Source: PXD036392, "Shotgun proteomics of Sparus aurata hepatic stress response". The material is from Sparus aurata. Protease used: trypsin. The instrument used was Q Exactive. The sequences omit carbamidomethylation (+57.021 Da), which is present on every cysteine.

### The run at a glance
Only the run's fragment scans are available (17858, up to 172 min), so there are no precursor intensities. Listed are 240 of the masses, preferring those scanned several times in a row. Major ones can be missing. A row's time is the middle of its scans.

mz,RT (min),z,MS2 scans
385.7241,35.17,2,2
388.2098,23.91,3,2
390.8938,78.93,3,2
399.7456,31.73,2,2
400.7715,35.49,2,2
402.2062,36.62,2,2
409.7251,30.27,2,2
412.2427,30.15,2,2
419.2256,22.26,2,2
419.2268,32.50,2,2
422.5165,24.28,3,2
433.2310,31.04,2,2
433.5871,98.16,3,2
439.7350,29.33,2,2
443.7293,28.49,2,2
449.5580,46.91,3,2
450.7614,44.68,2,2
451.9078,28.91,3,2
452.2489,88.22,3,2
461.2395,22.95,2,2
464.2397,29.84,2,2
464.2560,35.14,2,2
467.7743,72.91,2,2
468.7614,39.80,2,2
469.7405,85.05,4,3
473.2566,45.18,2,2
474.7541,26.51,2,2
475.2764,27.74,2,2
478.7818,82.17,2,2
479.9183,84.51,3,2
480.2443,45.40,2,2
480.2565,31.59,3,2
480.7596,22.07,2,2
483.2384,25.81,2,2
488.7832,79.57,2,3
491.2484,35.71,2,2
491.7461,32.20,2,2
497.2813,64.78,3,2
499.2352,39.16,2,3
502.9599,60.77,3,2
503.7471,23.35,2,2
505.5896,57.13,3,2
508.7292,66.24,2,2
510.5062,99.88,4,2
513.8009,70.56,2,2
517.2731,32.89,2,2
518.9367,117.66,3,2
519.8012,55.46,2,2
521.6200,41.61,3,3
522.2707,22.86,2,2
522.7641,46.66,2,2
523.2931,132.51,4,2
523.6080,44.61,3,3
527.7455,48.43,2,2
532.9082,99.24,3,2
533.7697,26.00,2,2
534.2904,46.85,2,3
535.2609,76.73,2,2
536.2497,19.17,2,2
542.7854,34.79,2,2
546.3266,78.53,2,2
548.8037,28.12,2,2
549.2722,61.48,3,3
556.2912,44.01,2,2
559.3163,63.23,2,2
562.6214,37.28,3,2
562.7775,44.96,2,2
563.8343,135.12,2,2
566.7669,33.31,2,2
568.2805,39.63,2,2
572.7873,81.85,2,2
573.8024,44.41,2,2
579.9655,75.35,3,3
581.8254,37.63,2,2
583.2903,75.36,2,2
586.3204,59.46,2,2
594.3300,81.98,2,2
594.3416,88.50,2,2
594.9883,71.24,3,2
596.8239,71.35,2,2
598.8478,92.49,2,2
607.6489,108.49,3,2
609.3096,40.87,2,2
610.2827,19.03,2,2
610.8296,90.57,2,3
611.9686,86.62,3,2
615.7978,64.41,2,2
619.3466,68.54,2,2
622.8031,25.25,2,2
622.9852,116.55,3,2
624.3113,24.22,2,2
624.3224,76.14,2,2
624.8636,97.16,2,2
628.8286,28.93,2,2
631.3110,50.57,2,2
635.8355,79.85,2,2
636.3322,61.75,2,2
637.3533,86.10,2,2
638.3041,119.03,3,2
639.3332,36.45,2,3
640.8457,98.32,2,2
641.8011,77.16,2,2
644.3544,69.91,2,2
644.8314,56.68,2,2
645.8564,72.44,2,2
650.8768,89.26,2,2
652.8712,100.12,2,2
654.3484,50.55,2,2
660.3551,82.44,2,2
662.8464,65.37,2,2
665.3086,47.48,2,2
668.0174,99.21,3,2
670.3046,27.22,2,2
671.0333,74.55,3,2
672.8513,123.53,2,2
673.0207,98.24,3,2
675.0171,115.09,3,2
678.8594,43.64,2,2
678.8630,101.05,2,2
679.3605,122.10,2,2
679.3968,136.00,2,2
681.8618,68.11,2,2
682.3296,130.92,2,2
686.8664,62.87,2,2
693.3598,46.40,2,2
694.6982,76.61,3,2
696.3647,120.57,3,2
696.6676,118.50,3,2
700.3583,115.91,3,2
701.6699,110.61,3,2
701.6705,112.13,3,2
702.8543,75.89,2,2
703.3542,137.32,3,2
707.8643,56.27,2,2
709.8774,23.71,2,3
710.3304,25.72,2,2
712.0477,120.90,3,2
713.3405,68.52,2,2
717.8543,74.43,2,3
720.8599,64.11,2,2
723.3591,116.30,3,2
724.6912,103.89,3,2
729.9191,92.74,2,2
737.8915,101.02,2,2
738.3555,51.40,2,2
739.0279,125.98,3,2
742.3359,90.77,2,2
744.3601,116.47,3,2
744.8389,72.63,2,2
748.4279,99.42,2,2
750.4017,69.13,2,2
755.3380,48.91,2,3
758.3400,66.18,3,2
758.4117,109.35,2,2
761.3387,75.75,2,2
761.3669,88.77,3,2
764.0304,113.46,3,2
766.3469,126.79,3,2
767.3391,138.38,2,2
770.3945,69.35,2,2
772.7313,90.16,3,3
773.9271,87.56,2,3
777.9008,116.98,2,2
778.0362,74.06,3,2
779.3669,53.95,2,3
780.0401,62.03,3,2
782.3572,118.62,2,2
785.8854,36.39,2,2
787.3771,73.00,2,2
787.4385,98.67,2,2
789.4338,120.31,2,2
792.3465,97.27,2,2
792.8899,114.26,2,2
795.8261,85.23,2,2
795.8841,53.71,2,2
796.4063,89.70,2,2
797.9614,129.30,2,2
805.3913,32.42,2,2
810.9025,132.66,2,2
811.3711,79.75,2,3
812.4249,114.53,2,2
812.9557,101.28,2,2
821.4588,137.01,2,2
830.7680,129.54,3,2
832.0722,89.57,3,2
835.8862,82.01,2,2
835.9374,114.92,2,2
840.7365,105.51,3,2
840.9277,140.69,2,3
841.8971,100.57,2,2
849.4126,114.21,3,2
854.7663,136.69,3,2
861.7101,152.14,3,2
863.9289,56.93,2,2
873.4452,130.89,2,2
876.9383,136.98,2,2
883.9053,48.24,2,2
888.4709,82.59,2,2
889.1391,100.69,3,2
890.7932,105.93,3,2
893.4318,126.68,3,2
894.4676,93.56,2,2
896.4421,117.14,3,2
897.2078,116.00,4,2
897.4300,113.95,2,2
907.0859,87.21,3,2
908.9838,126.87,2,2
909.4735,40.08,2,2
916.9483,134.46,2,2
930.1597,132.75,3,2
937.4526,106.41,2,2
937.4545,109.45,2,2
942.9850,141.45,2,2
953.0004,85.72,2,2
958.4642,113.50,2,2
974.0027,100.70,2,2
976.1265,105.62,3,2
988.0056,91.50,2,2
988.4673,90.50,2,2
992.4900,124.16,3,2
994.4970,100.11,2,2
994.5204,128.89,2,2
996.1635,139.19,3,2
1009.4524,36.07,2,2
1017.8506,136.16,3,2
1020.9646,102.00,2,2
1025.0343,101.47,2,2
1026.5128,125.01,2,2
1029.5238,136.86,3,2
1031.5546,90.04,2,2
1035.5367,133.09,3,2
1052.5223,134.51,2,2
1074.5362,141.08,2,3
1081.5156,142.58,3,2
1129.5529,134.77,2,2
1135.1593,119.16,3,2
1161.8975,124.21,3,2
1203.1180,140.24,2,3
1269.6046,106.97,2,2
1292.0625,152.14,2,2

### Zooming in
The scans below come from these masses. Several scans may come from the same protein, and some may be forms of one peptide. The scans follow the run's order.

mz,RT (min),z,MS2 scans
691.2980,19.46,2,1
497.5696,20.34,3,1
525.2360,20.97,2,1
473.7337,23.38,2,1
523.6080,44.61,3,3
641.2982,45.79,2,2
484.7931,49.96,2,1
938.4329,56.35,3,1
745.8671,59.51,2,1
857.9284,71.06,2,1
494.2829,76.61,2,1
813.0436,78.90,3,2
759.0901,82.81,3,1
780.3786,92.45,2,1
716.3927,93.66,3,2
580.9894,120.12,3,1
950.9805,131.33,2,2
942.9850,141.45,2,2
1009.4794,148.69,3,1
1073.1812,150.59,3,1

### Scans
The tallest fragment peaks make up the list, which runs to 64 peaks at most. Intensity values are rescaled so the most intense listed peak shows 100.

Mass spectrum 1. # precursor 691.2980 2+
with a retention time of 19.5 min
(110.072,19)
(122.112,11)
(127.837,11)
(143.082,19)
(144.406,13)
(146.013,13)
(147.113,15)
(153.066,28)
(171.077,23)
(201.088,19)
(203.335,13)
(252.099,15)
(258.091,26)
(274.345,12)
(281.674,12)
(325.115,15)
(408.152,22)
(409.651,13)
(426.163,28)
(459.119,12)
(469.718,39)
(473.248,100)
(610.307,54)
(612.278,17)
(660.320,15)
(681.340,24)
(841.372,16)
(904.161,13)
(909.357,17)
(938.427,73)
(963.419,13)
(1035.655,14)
Shortlist: {"(pyro)-QGSSTPCAHPNSR": 0.90}
Protein: phosphoenolpyruvate carboxykinase (GTP) (LOC115570473, A0A671VLK4)
Explained peaks: 110.072 imm H | 258.091 int(PC) | 325.115 b(4)-H2O+ | 426.163 b(5)-H2O+ | 469.718 y(8)++ | 473.248 y(4)+ | 610.307 y(5)+ | 681.340 y(6)+ | 841.372 y(7)+ | 909.357 b(9)+ | 938.427 y(8)+

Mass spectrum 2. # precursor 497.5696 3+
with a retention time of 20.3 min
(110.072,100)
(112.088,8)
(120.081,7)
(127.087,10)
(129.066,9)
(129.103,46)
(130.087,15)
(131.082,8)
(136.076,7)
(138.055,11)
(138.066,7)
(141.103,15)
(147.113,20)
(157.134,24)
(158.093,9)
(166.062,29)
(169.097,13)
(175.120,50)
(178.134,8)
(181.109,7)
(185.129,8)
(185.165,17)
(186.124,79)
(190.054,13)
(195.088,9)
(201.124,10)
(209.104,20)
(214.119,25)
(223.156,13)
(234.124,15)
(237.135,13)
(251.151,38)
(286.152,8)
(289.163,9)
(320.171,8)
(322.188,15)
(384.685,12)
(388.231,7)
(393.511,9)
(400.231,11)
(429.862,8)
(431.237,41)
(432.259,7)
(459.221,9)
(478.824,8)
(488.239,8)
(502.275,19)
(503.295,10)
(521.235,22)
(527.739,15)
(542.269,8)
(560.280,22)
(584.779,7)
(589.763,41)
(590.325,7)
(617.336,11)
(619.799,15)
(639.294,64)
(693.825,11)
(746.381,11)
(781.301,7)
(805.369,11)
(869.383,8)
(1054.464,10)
Shortlist: {"NVVHASDSVEGAQR + a sodium ion in place of a proton (+21.982 Da) (site open)": 0.90}
Protein: Nucleoside diphosphate kinase (NME4, A0A671W9T0)
Explained peaks: 110.072 imm H | 112.088 imm R-NH3 | 129.066 int(GA) | 158.093 y(1)-NH3+ | 175.120 y(1)+ | 181.109 int(HA-CO) | 186.124 a(2)+ | 209.104 int(HA) | 214.119 b(2)+ | 237.135 int(VH) | 286.152 y(2)-NH3+ | 393.511 y(11)+++ | 431.237 y(4)+ | 521.235 y(10)++ | 542.269 y(5)-H2O+ | 560.280 y(5)+ | 589.763 y(11)++ | 639.294 y(12)++ | 746.381 y(7)+

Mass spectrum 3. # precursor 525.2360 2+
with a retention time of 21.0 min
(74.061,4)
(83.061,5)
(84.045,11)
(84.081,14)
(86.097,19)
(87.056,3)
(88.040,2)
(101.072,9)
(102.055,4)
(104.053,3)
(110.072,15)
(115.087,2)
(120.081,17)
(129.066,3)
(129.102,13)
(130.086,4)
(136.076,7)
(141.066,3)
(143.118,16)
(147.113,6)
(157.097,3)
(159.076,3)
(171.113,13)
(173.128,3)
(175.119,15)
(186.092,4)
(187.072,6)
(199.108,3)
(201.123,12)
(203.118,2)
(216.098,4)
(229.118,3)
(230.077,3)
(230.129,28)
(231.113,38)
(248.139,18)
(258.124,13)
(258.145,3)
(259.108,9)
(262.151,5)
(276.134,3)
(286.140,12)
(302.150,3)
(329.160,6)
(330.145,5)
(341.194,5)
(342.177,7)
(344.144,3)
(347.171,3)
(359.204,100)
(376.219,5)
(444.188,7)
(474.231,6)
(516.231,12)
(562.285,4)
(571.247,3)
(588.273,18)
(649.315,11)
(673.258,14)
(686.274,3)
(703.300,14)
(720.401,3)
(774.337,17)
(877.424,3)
Shortlist: {"QFADNDPSR": 0.99}
Protein: Peroxisomal multifunctional enzyme type 2 (HSD17B4, A0A671UV56)
Explained peaks: 84.045 imm Q-NH3 | 87.056 imm N | 88.040 imm D | 101.072 a(1)+ | 120.081 imm F | 159.076 int(AD-CO) | 175.119 y(1)+ | 187.072 int(AD) | 230.077 int(DN) | 248.139 a(2)+ | 258.124 b(2)-H2O+ | 259.108 b(2)-NH3+ | 262.151 y(2)+ | 276.134 b(2)+ | 329.160 b(3)-H2O+ | 330.145 b(3)-NH3+ | 341.194 y(3)-H2O+ | 342.177 y(3)-NH3+ | 347.171 b(3)+ | 359.204 y(3)+ | 444.188 b(4)-H2O+ | 474.231 y(4)+ | 516.231 precursor-H2O++ | 571.247 y(5)-NH3+ | 588.273 y(5)+ | 673.258 b(6)-H2O+ | 686.274 y(6)-NH3+ | 703.300 y(6)+ | 774.337 y(7)+

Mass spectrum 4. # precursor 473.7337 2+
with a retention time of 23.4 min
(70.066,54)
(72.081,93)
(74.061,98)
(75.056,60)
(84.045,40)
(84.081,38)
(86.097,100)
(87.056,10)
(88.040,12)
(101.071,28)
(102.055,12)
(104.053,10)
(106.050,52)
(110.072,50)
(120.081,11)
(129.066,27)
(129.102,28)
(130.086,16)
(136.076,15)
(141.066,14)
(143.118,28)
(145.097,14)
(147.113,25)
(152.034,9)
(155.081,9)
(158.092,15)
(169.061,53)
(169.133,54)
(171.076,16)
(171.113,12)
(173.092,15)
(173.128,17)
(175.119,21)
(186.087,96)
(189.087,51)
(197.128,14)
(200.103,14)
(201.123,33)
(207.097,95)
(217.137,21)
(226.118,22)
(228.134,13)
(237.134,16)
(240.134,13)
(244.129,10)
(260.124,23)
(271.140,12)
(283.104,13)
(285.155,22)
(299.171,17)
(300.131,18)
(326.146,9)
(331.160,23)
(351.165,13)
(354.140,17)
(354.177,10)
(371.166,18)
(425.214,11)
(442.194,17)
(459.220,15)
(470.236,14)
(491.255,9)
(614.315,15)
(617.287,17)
Shortlist: {"GQNAVQAATS": 0.99}
Protein: Small ribosomal subunit protein uS5 (RPS2, A0A671Y3F5)
Explained peaks: 72.081 imm V | 74.061 imm T | 84.045 imm Q-NH3 | 87.056 imm N | 88.040 y(1)-H2O+ | 101.071 imm Q | 106.050 y(1)+ | 158.092 a(2)+ | 169.061 b(2)-NH3+ | 186.087 b(2)+ | 189.087 y(2)-H2O+ | 207.097 y(2)+ | 226.118 int(AAT-H2O) | 244.129 int(AAT) | 260.124 y(3)-H2O+ | 271.140 int(QAA) | 283.104 b(3)-NH3+ | 285.155 int(NAV) | 299.171 int(AVQ) | 300.131 b(3)+ | 331.160 y(4)-H2O+ | 354.140 b(4)-NH3+ | 371.166 b(4)+ | 459.220 y(5)-H2O+ | 470.236 b(5)+

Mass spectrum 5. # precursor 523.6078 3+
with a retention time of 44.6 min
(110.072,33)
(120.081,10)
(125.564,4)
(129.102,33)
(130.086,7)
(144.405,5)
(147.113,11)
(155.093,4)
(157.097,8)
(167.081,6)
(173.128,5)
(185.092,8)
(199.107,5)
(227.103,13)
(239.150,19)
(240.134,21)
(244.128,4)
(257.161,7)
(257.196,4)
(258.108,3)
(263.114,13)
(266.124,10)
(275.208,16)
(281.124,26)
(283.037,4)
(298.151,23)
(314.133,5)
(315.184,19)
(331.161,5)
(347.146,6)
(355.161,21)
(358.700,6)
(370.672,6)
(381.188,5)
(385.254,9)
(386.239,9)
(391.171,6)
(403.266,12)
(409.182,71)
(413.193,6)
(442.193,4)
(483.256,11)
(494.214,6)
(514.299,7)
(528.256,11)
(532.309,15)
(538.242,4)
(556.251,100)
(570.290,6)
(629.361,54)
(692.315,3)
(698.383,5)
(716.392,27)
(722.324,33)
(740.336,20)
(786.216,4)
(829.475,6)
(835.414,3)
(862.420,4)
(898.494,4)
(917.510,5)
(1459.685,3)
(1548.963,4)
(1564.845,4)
Shortlist: {"(ac)-THQFPSLSPEQKK": 0.99}
Protein: Fructose-bisphosphate aldolase B (aldob, P53447)
Explained peaks: 110.072 imm H | 120.081 imm F | 129.102 y(1)-H2O+ | 130.086 y(1)-NH3+ | 147.113 y(1)+ | 157.097 int(PS-CO) | 167.081 int(PS-H2O) | 185.092 int(PS) | 199.107 int(PE-CO) | 227.103 int(PE) | 257.161 int(QK) | 257.196 y(2)-H2O+ | 258.108 int(EQ) | 263.114 b(2)-H2O+ | 266.124 int(HQ) | 275.208 y(2)+ | 281.124 b(2)+ | 314.133 int(SPE) | 315.184 y(5)++ | 355.161 int(PEQ) | 358.700 y(6)++ | 370.672 b(6)++ | 381.188 a(3)+ | 385.254 y(3)-H2O+ | 386.239 y(3)-NH3+ | 391.171 b(3)-H2O+ | 403.266 y(3)+ | 409.182 b(3)+ | 413.193 int(HQF) | 442.193 int(SPEQ) | 483.256 int(PEQK) | 514.299 y(4)-H2O+ | 528.256 a(4)+ | 532.309 y(4)+ | 538.242 b(4)-H2O+ | 556.251 b(4)+ | 629.361 y(5)+ | 698.383 y(6)-H2O+ | 716.392 y(6)+ | 722.324 b(6)-H2O+ | 740.336 b(6)+ | 829.475 y(7)+ | 835.414 b(7)-H2O+ | 898.494 y(8)-H2O+

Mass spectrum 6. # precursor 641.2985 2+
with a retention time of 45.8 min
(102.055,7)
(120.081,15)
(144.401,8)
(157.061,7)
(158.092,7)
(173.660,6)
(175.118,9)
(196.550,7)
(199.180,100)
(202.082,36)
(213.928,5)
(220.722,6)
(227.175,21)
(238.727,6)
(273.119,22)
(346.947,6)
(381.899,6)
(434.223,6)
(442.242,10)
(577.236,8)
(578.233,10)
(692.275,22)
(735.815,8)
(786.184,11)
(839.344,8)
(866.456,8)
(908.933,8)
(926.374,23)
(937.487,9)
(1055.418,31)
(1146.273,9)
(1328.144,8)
Shortlist: {"LIESFNCNER": 0.99}
Protein: alcohol dehydrogenase (NADP(+)) (akr1a1a, A0A671VS04)
Explained peaks: 102.055 imm E | 120.081 imm F | 158.092 y(1)-NH3+ | 175.118 y(1)+ | 199.180 a(2)+ | 227.175 b(2)+ | 578.233 y(4)+ | 692.275 y(5)+ | 839.344 y(6)+ | 926.374 y(7)+ | 1055.418 y(8)+

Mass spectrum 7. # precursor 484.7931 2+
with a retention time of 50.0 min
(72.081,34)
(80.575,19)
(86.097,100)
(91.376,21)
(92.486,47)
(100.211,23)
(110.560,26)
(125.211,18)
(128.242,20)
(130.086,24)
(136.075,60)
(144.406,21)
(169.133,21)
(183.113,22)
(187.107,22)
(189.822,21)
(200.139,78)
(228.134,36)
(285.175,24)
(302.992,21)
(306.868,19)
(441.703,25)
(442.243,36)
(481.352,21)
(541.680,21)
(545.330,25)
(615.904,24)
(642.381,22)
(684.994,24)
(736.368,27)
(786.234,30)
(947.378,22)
Shortlist: {"NIVPPLTSK": 0.90}
Protein: ATP-dependent (S)-NAD(P)H-hydrate dehydratase (NAXD, A0A671WA51)
Explained peaks: 72.081 imm V | 86.097 imm L/I | 130.086 y(1)-NH3+ | 200.139 a(2)+ | 228.134 b(2)+ | 545.330 y(5)+ | 642.381 y(6)+

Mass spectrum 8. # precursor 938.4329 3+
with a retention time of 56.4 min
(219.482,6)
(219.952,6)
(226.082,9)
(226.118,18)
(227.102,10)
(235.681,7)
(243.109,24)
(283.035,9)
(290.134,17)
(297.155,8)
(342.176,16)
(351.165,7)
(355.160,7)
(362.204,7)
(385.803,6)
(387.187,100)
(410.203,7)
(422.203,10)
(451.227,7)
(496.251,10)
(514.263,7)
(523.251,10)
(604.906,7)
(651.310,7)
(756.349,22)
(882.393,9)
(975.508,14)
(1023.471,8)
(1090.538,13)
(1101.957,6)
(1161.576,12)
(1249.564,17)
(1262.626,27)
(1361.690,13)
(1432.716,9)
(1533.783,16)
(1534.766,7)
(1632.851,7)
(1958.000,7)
Shortlist: {"EPAAASSPSPQPEPQAPEQASPGTNPPSS": 0.60}
Protein: ATP-dependent Clp protease proteolytic subunit (CLPP, A0A671TYB9), if the peptide is right
Explained peaks: 227.102 b(2)+ | 290.134 y(3)+ | 297.155 int(PQA) | 351.165 b(4)-H2O+ | 355.160 int(QPE) | 387.187 y(4)+ | 410.203 int(PSPQ) | 422.203 b(5)-H2O+ | 523.251 int(PEPQA) | 651.310 int(PQAPEQ) | 756.349 y(8)+ | 1023.471 b(11)+ | 1249.564 b(13)+

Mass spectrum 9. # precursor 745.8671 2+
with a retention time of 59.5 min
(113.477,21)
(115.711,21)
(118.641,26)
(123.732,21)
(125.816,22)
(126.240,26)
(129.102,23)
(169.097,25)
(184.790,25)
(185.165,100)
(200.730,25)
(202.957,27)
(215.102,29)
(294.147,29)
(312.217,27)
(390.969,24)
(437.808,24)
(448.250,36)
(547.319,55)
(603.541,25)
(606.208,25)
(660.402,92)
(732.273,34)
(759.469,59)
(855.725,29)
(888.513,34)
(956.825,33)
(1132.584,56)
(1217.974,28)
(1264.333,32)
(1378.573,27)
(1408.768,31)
Shortlist: {"VDGSDEEVIVATTR": 0.99}
Protein: Valine--tRNA ligase (VARS1, A0A671YKS2)
Explained peaks: 215.102 b(2)+ | 448.250 y(4)+ | 547.319 y(5)+ | 660.402 y(6)+ | 732.273 b(7)+ | 759.469 y(7)+ | 888.513 y(8)+ | 1132.584 y(10)+

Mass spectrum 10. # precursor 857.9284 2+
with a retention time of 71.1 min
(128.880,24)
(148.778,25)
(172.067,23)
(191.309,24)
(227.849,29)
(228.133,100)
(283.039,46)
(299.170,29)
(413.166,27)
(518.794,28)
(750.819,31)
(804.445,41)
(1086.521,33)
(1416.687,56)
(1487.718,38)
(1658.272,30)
Shortlist: {"VQAPDEAAETLNLSEK": 0.60}
Protein: Spartin (SPART, A0A671VAP1), if the peptide is right
Explained peaks: 228.133 b(2)+ | 299.170 b(3)+ | 413.166 int(APDE) | 804.445 y(7)+ | 1416.687 y(13)+ | 1487.718 y(14)+

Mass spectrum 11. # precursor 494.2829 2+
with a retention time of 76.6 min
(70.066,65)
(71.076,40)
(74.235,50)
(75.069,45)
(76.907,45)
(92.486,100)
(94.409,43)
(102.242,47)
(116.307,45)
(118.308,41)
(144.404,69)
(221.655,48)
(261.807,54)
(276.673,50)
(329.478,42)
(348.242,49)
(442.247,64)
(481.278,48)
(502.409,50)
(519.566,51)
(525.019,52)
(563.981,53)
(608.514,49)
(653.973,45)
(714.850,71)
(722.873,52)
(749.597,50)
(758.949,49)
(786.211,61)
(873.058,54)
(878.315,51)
Shortlist: {"GDIRSALQK": 0.60}
Protein: Xin actin binding repeat containing 2b (A0A671WZE3), if the peptide is right
Explained peaks: 442.247 b(4)+

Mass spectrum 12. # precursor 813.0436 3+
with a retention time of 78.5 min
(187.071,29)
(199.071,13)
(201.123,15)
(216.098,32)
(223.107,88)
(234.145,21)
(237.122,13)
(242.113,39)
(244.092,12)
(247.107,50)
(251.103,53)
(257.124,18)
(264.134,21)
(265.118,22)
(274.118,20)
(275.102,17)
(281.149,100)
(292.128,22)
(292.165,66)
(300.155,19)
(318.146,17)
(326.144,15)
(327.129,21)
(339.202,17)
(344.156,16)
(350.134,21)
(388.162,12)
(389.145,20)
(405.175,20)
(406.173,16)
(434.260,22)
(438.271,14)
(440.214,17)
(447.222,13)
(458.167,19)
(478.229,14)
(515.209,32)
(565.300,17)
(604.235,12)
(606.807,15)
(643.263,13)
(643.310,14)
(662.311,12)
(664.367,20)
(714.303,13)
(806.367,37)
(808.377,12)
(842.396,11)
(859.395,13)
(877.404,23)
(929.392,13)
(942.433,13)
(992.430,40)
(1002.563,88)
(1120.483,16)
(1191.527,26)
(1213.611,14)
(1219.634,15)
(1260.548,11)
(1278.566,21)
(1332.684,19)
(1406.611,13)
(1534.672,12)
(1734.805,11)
Shortlist: {"GEYKPSGSADQASQQSLYTASYV": 0.99}
Protein: Fructose-bisphosphate aldolase B (aldob, P53447)
Explained peaks: 187.071 b(2)+ | 216.098 int(GSA) | 242.113 int(PSG) | 281.149 y(2)+ | 326.144 int(SQQ-H2O) | 344.156 int(SQQ) | 350.134 b(3)+ | 478.229 b(4)+ | 515.209 int(PSGSAD) | 662.311 b(6)+ | 806.367 b(8)+ | 859.395 b(9)-H2O+ | 877.404 b(9)+ | 992.430 b(10)+ | 1120.483 b(11)+ | 1191.527 b(12)+ | 1260.548 b(13)-H2O+ | 1278.566 b(13)+ | 1406.611 b(14)+ | 1534.672 b(15)+ | 1734.805 b(17)+

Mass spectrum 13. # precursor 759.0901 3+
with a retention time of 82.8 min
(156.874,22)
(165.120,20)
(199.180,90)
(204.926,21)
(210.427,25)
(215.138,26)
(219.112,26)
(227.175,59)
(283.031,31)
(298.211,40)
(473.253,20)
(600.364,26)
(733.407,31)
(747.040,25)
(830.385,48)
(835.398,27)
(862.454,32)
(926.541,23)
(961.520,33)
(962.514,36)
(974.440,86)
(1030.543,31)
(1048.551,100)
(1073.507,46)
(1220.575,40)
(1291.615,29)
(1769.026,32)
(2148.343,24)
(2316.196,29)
Shortlist: {"KVGGMTKPTTLISVEGDTVTLK": 0.60}
Protein: Cellular retinoic acid-binding protein 1 (H-FABP, M9P0N9), if the peptide is right
Explained peaks: 473.253 b(5)+ | 733.407 y(7)+ | 862.454 y(8)+ | 961.520 y(9)+ | 1030.543 y(10)-H2O+ | 1048.551 y(10)+
Probably mixed in: IIAFVGSPVEDNEK, 2+, precursor 759.39. Ions: 227.175 b(2)+ | 298.211 b(3)+ | 830.385 y(7)+ | 974.440 y(9)+ | 1073.507 y(10)+ | 1220.575 y(11)+ | 1291.615 y(12)+

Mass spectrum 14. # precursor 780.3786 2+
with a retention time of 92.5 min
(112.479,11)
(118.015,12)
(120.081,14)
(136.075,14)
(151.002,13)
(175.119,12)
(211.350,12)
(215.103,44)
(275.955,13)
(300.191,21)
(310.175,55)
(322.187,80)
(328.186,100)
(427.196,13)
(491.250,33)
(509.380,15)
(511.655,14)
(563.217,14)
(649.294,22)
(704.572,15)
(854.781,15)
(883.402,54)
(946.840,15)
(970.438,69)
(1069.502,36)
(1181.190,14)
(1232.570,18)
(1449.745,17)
Shortlist: {"(ac)-ATLYVSPHPDDFR": 0.99}
Protein: Valine--tRNA ligase (VARS1, A0A671YKS2)
Explained peaks: 120.081 imm F | 136.075 imm Y | 175.119 y(1)+ | 215.103 b(2)+ | 300.191 a(3)+ | 310.175 b(3)-H2O+ | 322.187 y(2)+ | 328.186 b(3)+ | 491.250 b(4)+ | 649.294 y(5)+ | 883.402 y(7)+ | 970.438 y(8)+ | 1069.502 y(9)+ | 1232.570 y(10)+

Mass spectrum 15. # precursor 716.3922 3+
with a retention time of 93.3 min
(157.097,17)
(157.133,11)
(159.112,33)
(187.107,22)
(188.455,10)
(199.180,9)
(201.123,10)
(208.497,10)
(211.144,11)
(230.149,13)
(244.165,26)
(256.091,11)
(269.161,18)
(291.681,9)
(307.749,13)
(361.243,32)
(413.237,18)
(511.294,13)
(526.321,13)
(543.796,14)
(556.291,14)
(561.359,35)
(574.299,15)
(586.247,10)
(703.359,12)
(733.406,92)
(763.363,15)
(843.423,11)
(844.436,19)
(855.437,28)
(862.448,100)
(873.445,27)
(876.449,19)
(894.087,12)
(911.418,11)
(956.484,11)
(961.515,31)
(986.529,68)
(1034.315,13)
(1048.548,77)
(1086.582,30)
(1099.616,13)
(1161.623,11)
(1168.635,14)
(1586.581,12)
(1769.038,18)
Shortlist: {"VGGMTKPTTLISVEGDTVTLK": 0.98}
Protein: Cellular retinoic acid-binding protein 1 (H-FABP, M9P0N9)
Explained peaks: 157.097 b(2)+ | 159.112 int(SV-CO) | 187.107 int(SV) | 201.123 int(IS) | 230.149 int(TK) | 361.243 y(3)+ | 413.237 int(PTTL) | 526.321 int(PTTLI) | 556.291 b(6)-H2O+ | 561.359 y(5)+ | 574.299 b(6)+ | 733.406 y(7)+ | 844.436 b(17)++ | 855.437 b(9)-H2O+ | 862.448 y(8)+ | 873.445 b(9)+ | 961.515 y(9)+ | 986.529 b(10)+ | 1048.548 y(10)+ | 1099.616 b(11)+ | 1161.623 y(11)+ | 1168.635 b(12)-H2O+

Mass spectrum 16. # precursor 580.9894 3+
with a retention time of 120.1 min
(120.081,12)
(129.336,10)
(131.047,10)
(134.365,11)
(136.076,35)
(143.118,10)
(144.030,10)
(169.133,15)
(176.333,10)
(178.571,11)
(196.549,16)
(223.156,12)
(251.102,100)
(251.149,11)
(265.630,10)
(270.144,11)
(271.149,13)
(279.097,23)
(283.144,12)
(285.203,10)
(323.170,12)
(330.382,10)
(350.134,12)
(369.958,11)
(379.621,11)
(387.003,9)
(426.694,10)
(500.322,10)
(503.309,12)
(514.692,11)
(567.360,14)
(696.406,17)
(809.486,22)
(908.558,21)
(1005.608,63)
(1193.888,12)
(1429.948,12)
Shortlist: {"DYAVSTVPVLEGLHLK": 0.90}
Protein: Dimethylarginine dimethylaminohydrolase 1 (DDAH1, A0A671Y2H0)
Explained peaks: 136.076 imm Y | 223.156 int(LH-CO) | 251.102 a(2)+ | 251.149 int(LH) | 279.097 b(2)+ | 350.134 b(3)+ | 503.309 y(9)++ | 567.360 y(5)+ | 696.406 y(6)+ | 809.486 y(7)+ | 908.558 y(8)+ | 1005.608 y(9)+

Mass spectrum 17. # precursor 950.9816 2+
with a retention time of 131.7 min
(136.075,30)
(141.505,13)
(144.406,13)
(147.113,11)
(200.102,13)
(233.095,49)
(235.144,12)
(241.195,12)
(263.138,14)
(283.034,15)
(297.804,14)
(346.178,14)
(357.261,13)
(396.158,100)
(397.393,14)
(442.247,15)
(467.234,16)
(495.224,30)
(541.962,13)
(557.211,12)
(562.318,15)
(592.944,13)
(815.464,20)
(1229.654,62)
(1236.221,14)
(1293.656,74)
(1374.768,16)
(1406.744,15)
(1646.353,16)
Shortlist: {"TMYVIPFSM(ox)GPVGSALSK": 0.90}
Protein: phosphoenolpyruvate carboxykinase (GTP) (LOC115570473, A0A671VLK4)
Explained peaks: 136.075 imm Y | 147.113 y(1)+ | 233.095 b(2)+ | 235.144 int(YV-CO) | 263.138 int(YV) | 396.158 b(3)+ | 467.234 a(4)+ | 495.224 b(4)+ | 562.318 y(6)+ | 815.464 y(9)+ | 1229.654 y(13)-CH4SO+ | 1293.656 y(13)+ | 1406.744 y(14)+

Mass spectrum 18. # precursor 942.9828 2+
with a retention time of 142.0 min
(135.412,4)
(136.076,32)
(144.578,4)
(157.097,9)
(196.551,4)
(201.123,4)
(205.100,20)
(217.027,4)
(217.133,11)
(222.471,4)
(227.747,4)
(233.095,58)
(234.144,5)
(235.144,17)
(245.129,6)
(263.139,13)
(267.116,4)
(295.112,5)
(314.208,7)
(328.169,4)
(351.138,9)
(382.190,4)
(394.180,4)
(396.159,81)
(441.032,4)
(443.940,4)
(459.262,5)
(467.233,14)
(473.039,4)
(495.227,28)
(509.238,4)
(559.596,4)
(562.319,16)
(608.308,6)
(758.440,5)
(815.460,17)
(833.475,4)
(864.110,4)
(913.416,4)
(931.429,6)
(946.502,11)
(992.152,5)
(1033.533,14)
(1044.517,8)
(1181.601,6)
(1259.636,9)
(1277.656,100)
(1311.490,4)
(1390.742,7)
Relative to scan 17, the neutral mass is about 16.00 Da lighter. Shared peaks include scan 17's b(2)+, b(3)+, b(4)+, y(6)+ and y(9)+. Shifted by that mass: that scan's y(13)+ to 1277.656, y(14)+ to 1390.742.
Shortlist: {"TMYVIPFSMGPVGSALSK": 0.99}
Protein: phosphoenolpyruvate carboxykinase (GTP) (LOC115570473, A0A671VLK4)
Explained peaks: 136.076 imm Y | 157.097 int(VG) | 201.123 int(LS) | 205.100 a(2)+ | 217.133 int(PF-CO) | 233.095 b(2)+ | 234.144 y(2)+ | 235.144 int(YV-CO) | 245.129 int(PF) | 263.139 int(YV) | 267.116 int(MY-CO) | 295.112 int(MY) | 394.180 int(MYV) | 396.159 b(3)+ | 467.233 a(4)+ | 495.227 b(4)+ | 562.319 y(6)+ | 608.308 b(5)+ | 758.440 y(8)+ | 815.460 y(9)+ | 946.502 y(10)+ | 1033.533 y(11)+ | 1259.636 y(13)-H2O+ | 1277.656 y(13)+ | 1390.742 y(14)+

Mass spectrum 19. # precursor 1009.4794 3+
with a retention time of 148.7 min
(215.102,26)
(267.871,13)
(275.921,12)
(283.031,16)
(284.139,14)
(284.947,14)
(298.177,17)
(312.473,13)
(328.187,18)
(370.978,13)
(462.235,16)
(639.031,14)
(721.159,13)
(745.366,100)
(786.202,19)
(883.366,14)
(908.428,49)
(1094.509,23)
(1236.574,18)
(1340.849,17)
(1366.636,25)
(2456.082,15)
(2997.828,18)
Shortlist: {"DVISPLPDSYSPQYVEAAWYPWWEK": 0.90}
Protein: Valine--tRNA ligase (VARS1, A0A671YKS2)
Explained peaks: 215.102 b(2)+ | 284.139 int(PW) | 298.177 int(ISP) | 328.187 b(3)+ | 462.235 y(3)+ | 745.366 y(5)+ | 908.428 y(6)+ | 1094.509 y(7)+ | 1236.574 y(9)+

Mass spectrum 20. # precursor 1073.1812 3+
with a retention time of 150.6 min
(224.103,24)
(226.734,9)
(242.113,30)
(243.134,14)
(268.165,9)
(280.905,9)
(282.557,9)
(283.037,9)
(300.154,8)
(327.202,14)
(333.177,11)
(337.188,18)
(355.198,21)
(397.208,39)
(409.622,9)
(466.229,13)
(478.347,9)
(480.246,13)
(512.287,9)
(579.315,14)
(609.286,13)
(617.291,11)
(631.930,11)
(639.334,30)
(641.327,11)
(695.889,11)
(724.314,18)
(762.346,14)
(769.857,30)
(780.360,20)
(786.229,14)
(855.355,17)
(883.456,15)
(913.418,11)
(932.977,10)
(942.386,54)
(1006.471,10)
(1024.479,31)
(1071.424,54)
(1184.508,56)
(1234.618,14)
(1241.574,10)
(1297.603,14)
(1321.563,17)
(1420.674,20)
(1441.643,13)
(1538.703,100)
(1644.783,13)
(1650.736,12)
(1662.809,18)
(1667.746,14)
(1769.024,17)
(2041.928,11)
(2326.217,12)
Shortlist: {"VMLGTDYPFP(ox)LGELEPGSLIESMDEFDAK picked at isotope +1": 0.85}
Protein: 2-amino-3-carboxymuconate-6-semialdehyde decarboxylase (ACMSD, A0A671VSR5)
Explained peaks: 224.103 int(PGS-H2O) | 242.113 int(PGS) | 243.134 int(EL) | 300.154 int(LGE) | 333.177 y(3)+ | 355.198 int(PGSL) | 397.208 int(LEPG) | 480.246 y(4)+ | 609.286 y(5)+ | 617.291 b(6)+ | 724.314 y(6)+ | 762.346 b(7)-H2O+ | 769.857 y(14)++ | 780.360 b(7)+ | 855.355 y(7)+ | 942.386 y(8)+ | 1006.471 b(9)-H2O+ | 1024.479 b(9)+ | 1071.424 y(9)+ | 1184.508 y(10)+ | 1297.603 y(11)+ | 1441.643 y(13)+ | 1538.703 y(14)+ | 1667.746 y(15)+

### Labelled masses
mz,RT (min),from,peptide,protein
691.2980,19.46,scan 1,(pyro)-QGSSTPCAHPNSR,phosphoenolpyruvate carboxykinase (GTP) (A0A671VLK4)
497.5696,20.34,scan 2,NVVHASDSVEGAQR with a sodium ion in place of a proton (+21.982 Da); the site is not settled,NME4
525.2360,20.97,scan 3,QFADNDPSR,HSD17B4
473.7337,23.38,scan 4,GQNAVQAATS,RPS2
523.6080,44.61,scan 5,(ac)-THQFPSLSPEQKK,aldob
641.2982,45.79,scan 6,LIESFNCNER,akr1a1a
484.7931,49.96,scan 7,NIVPPLTSK,NAXD
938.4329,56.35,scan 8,EPAAASSPSPQPEPQAPEQASPGTNPPSS (uncertain),"CLPP, if the peptide is right"
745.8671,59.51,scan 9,VDGSDEEVIVATTR,VARS1
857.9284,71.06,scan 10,VQAPDEAAETLNLSEK (uncertain),"SPART, if the peptide is right"
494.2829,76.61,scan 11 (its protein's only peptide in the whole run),GDIRSALQK (uncertain),"Xin actin binding repeat containing 2b (A0A671WZE3), if the peptide is right (rests on one peptide)"
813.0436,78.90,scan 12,GEYKPSGSADQASQQSLYTASYV,aldob
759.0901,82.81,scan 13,KVGGMTKPTTLISVEGDTVTLK (uncertain),"H-FABP, if the peptide is right"
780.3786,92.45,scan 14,(ac)-ATLYVSPHPDDFR,VARS1
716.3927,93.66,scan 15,VGGMTKPTTLISVEGDTVTLK,H-FABP
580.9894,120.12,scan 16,DYAVSTVPVLEGLHLK,DDAH1
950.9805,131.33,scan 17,TMYVIPFSM(ox)GPVGSALSK,phosphoenolpyruvate carboxykinase (GTP) (A0A671VLK4)
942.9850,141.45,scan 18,TMYVIPFSMGPVGSALSK,phosphoenolpyruvate carboxykinase (GTP) (A0A671VLK4)
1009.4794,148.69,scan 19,DVISPLPDSYSPQYVEAAWYPWWEK,VARS1
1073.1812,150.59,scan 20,VMLGTDYPFP(ox)LGELEPGSLIESMDEFDAK picked at isotope +1,ACMSD

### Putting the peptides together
- Scans 1, 17 and 18: 2 peptides of phosphoenolpyruvate carboxykinase (GTP) (LOC115570473, A0A671VLK4). These scans cover residues 150-167 and 405-417 of its 627 residues.
- Scans 5 and 12: 2 peptides of Fructose-bisphosphate aldolase B (aldob, P53447). These scans cover residues 2-14 and 341-363 of its 364 residues.
- Scans 9, 14 and 19: 3 peptides of Valine--tRNA ligase (VARS1, A0A671YKS2). These scans cover residues 2-14, 300-324 and 531-544 of its 1277 residues.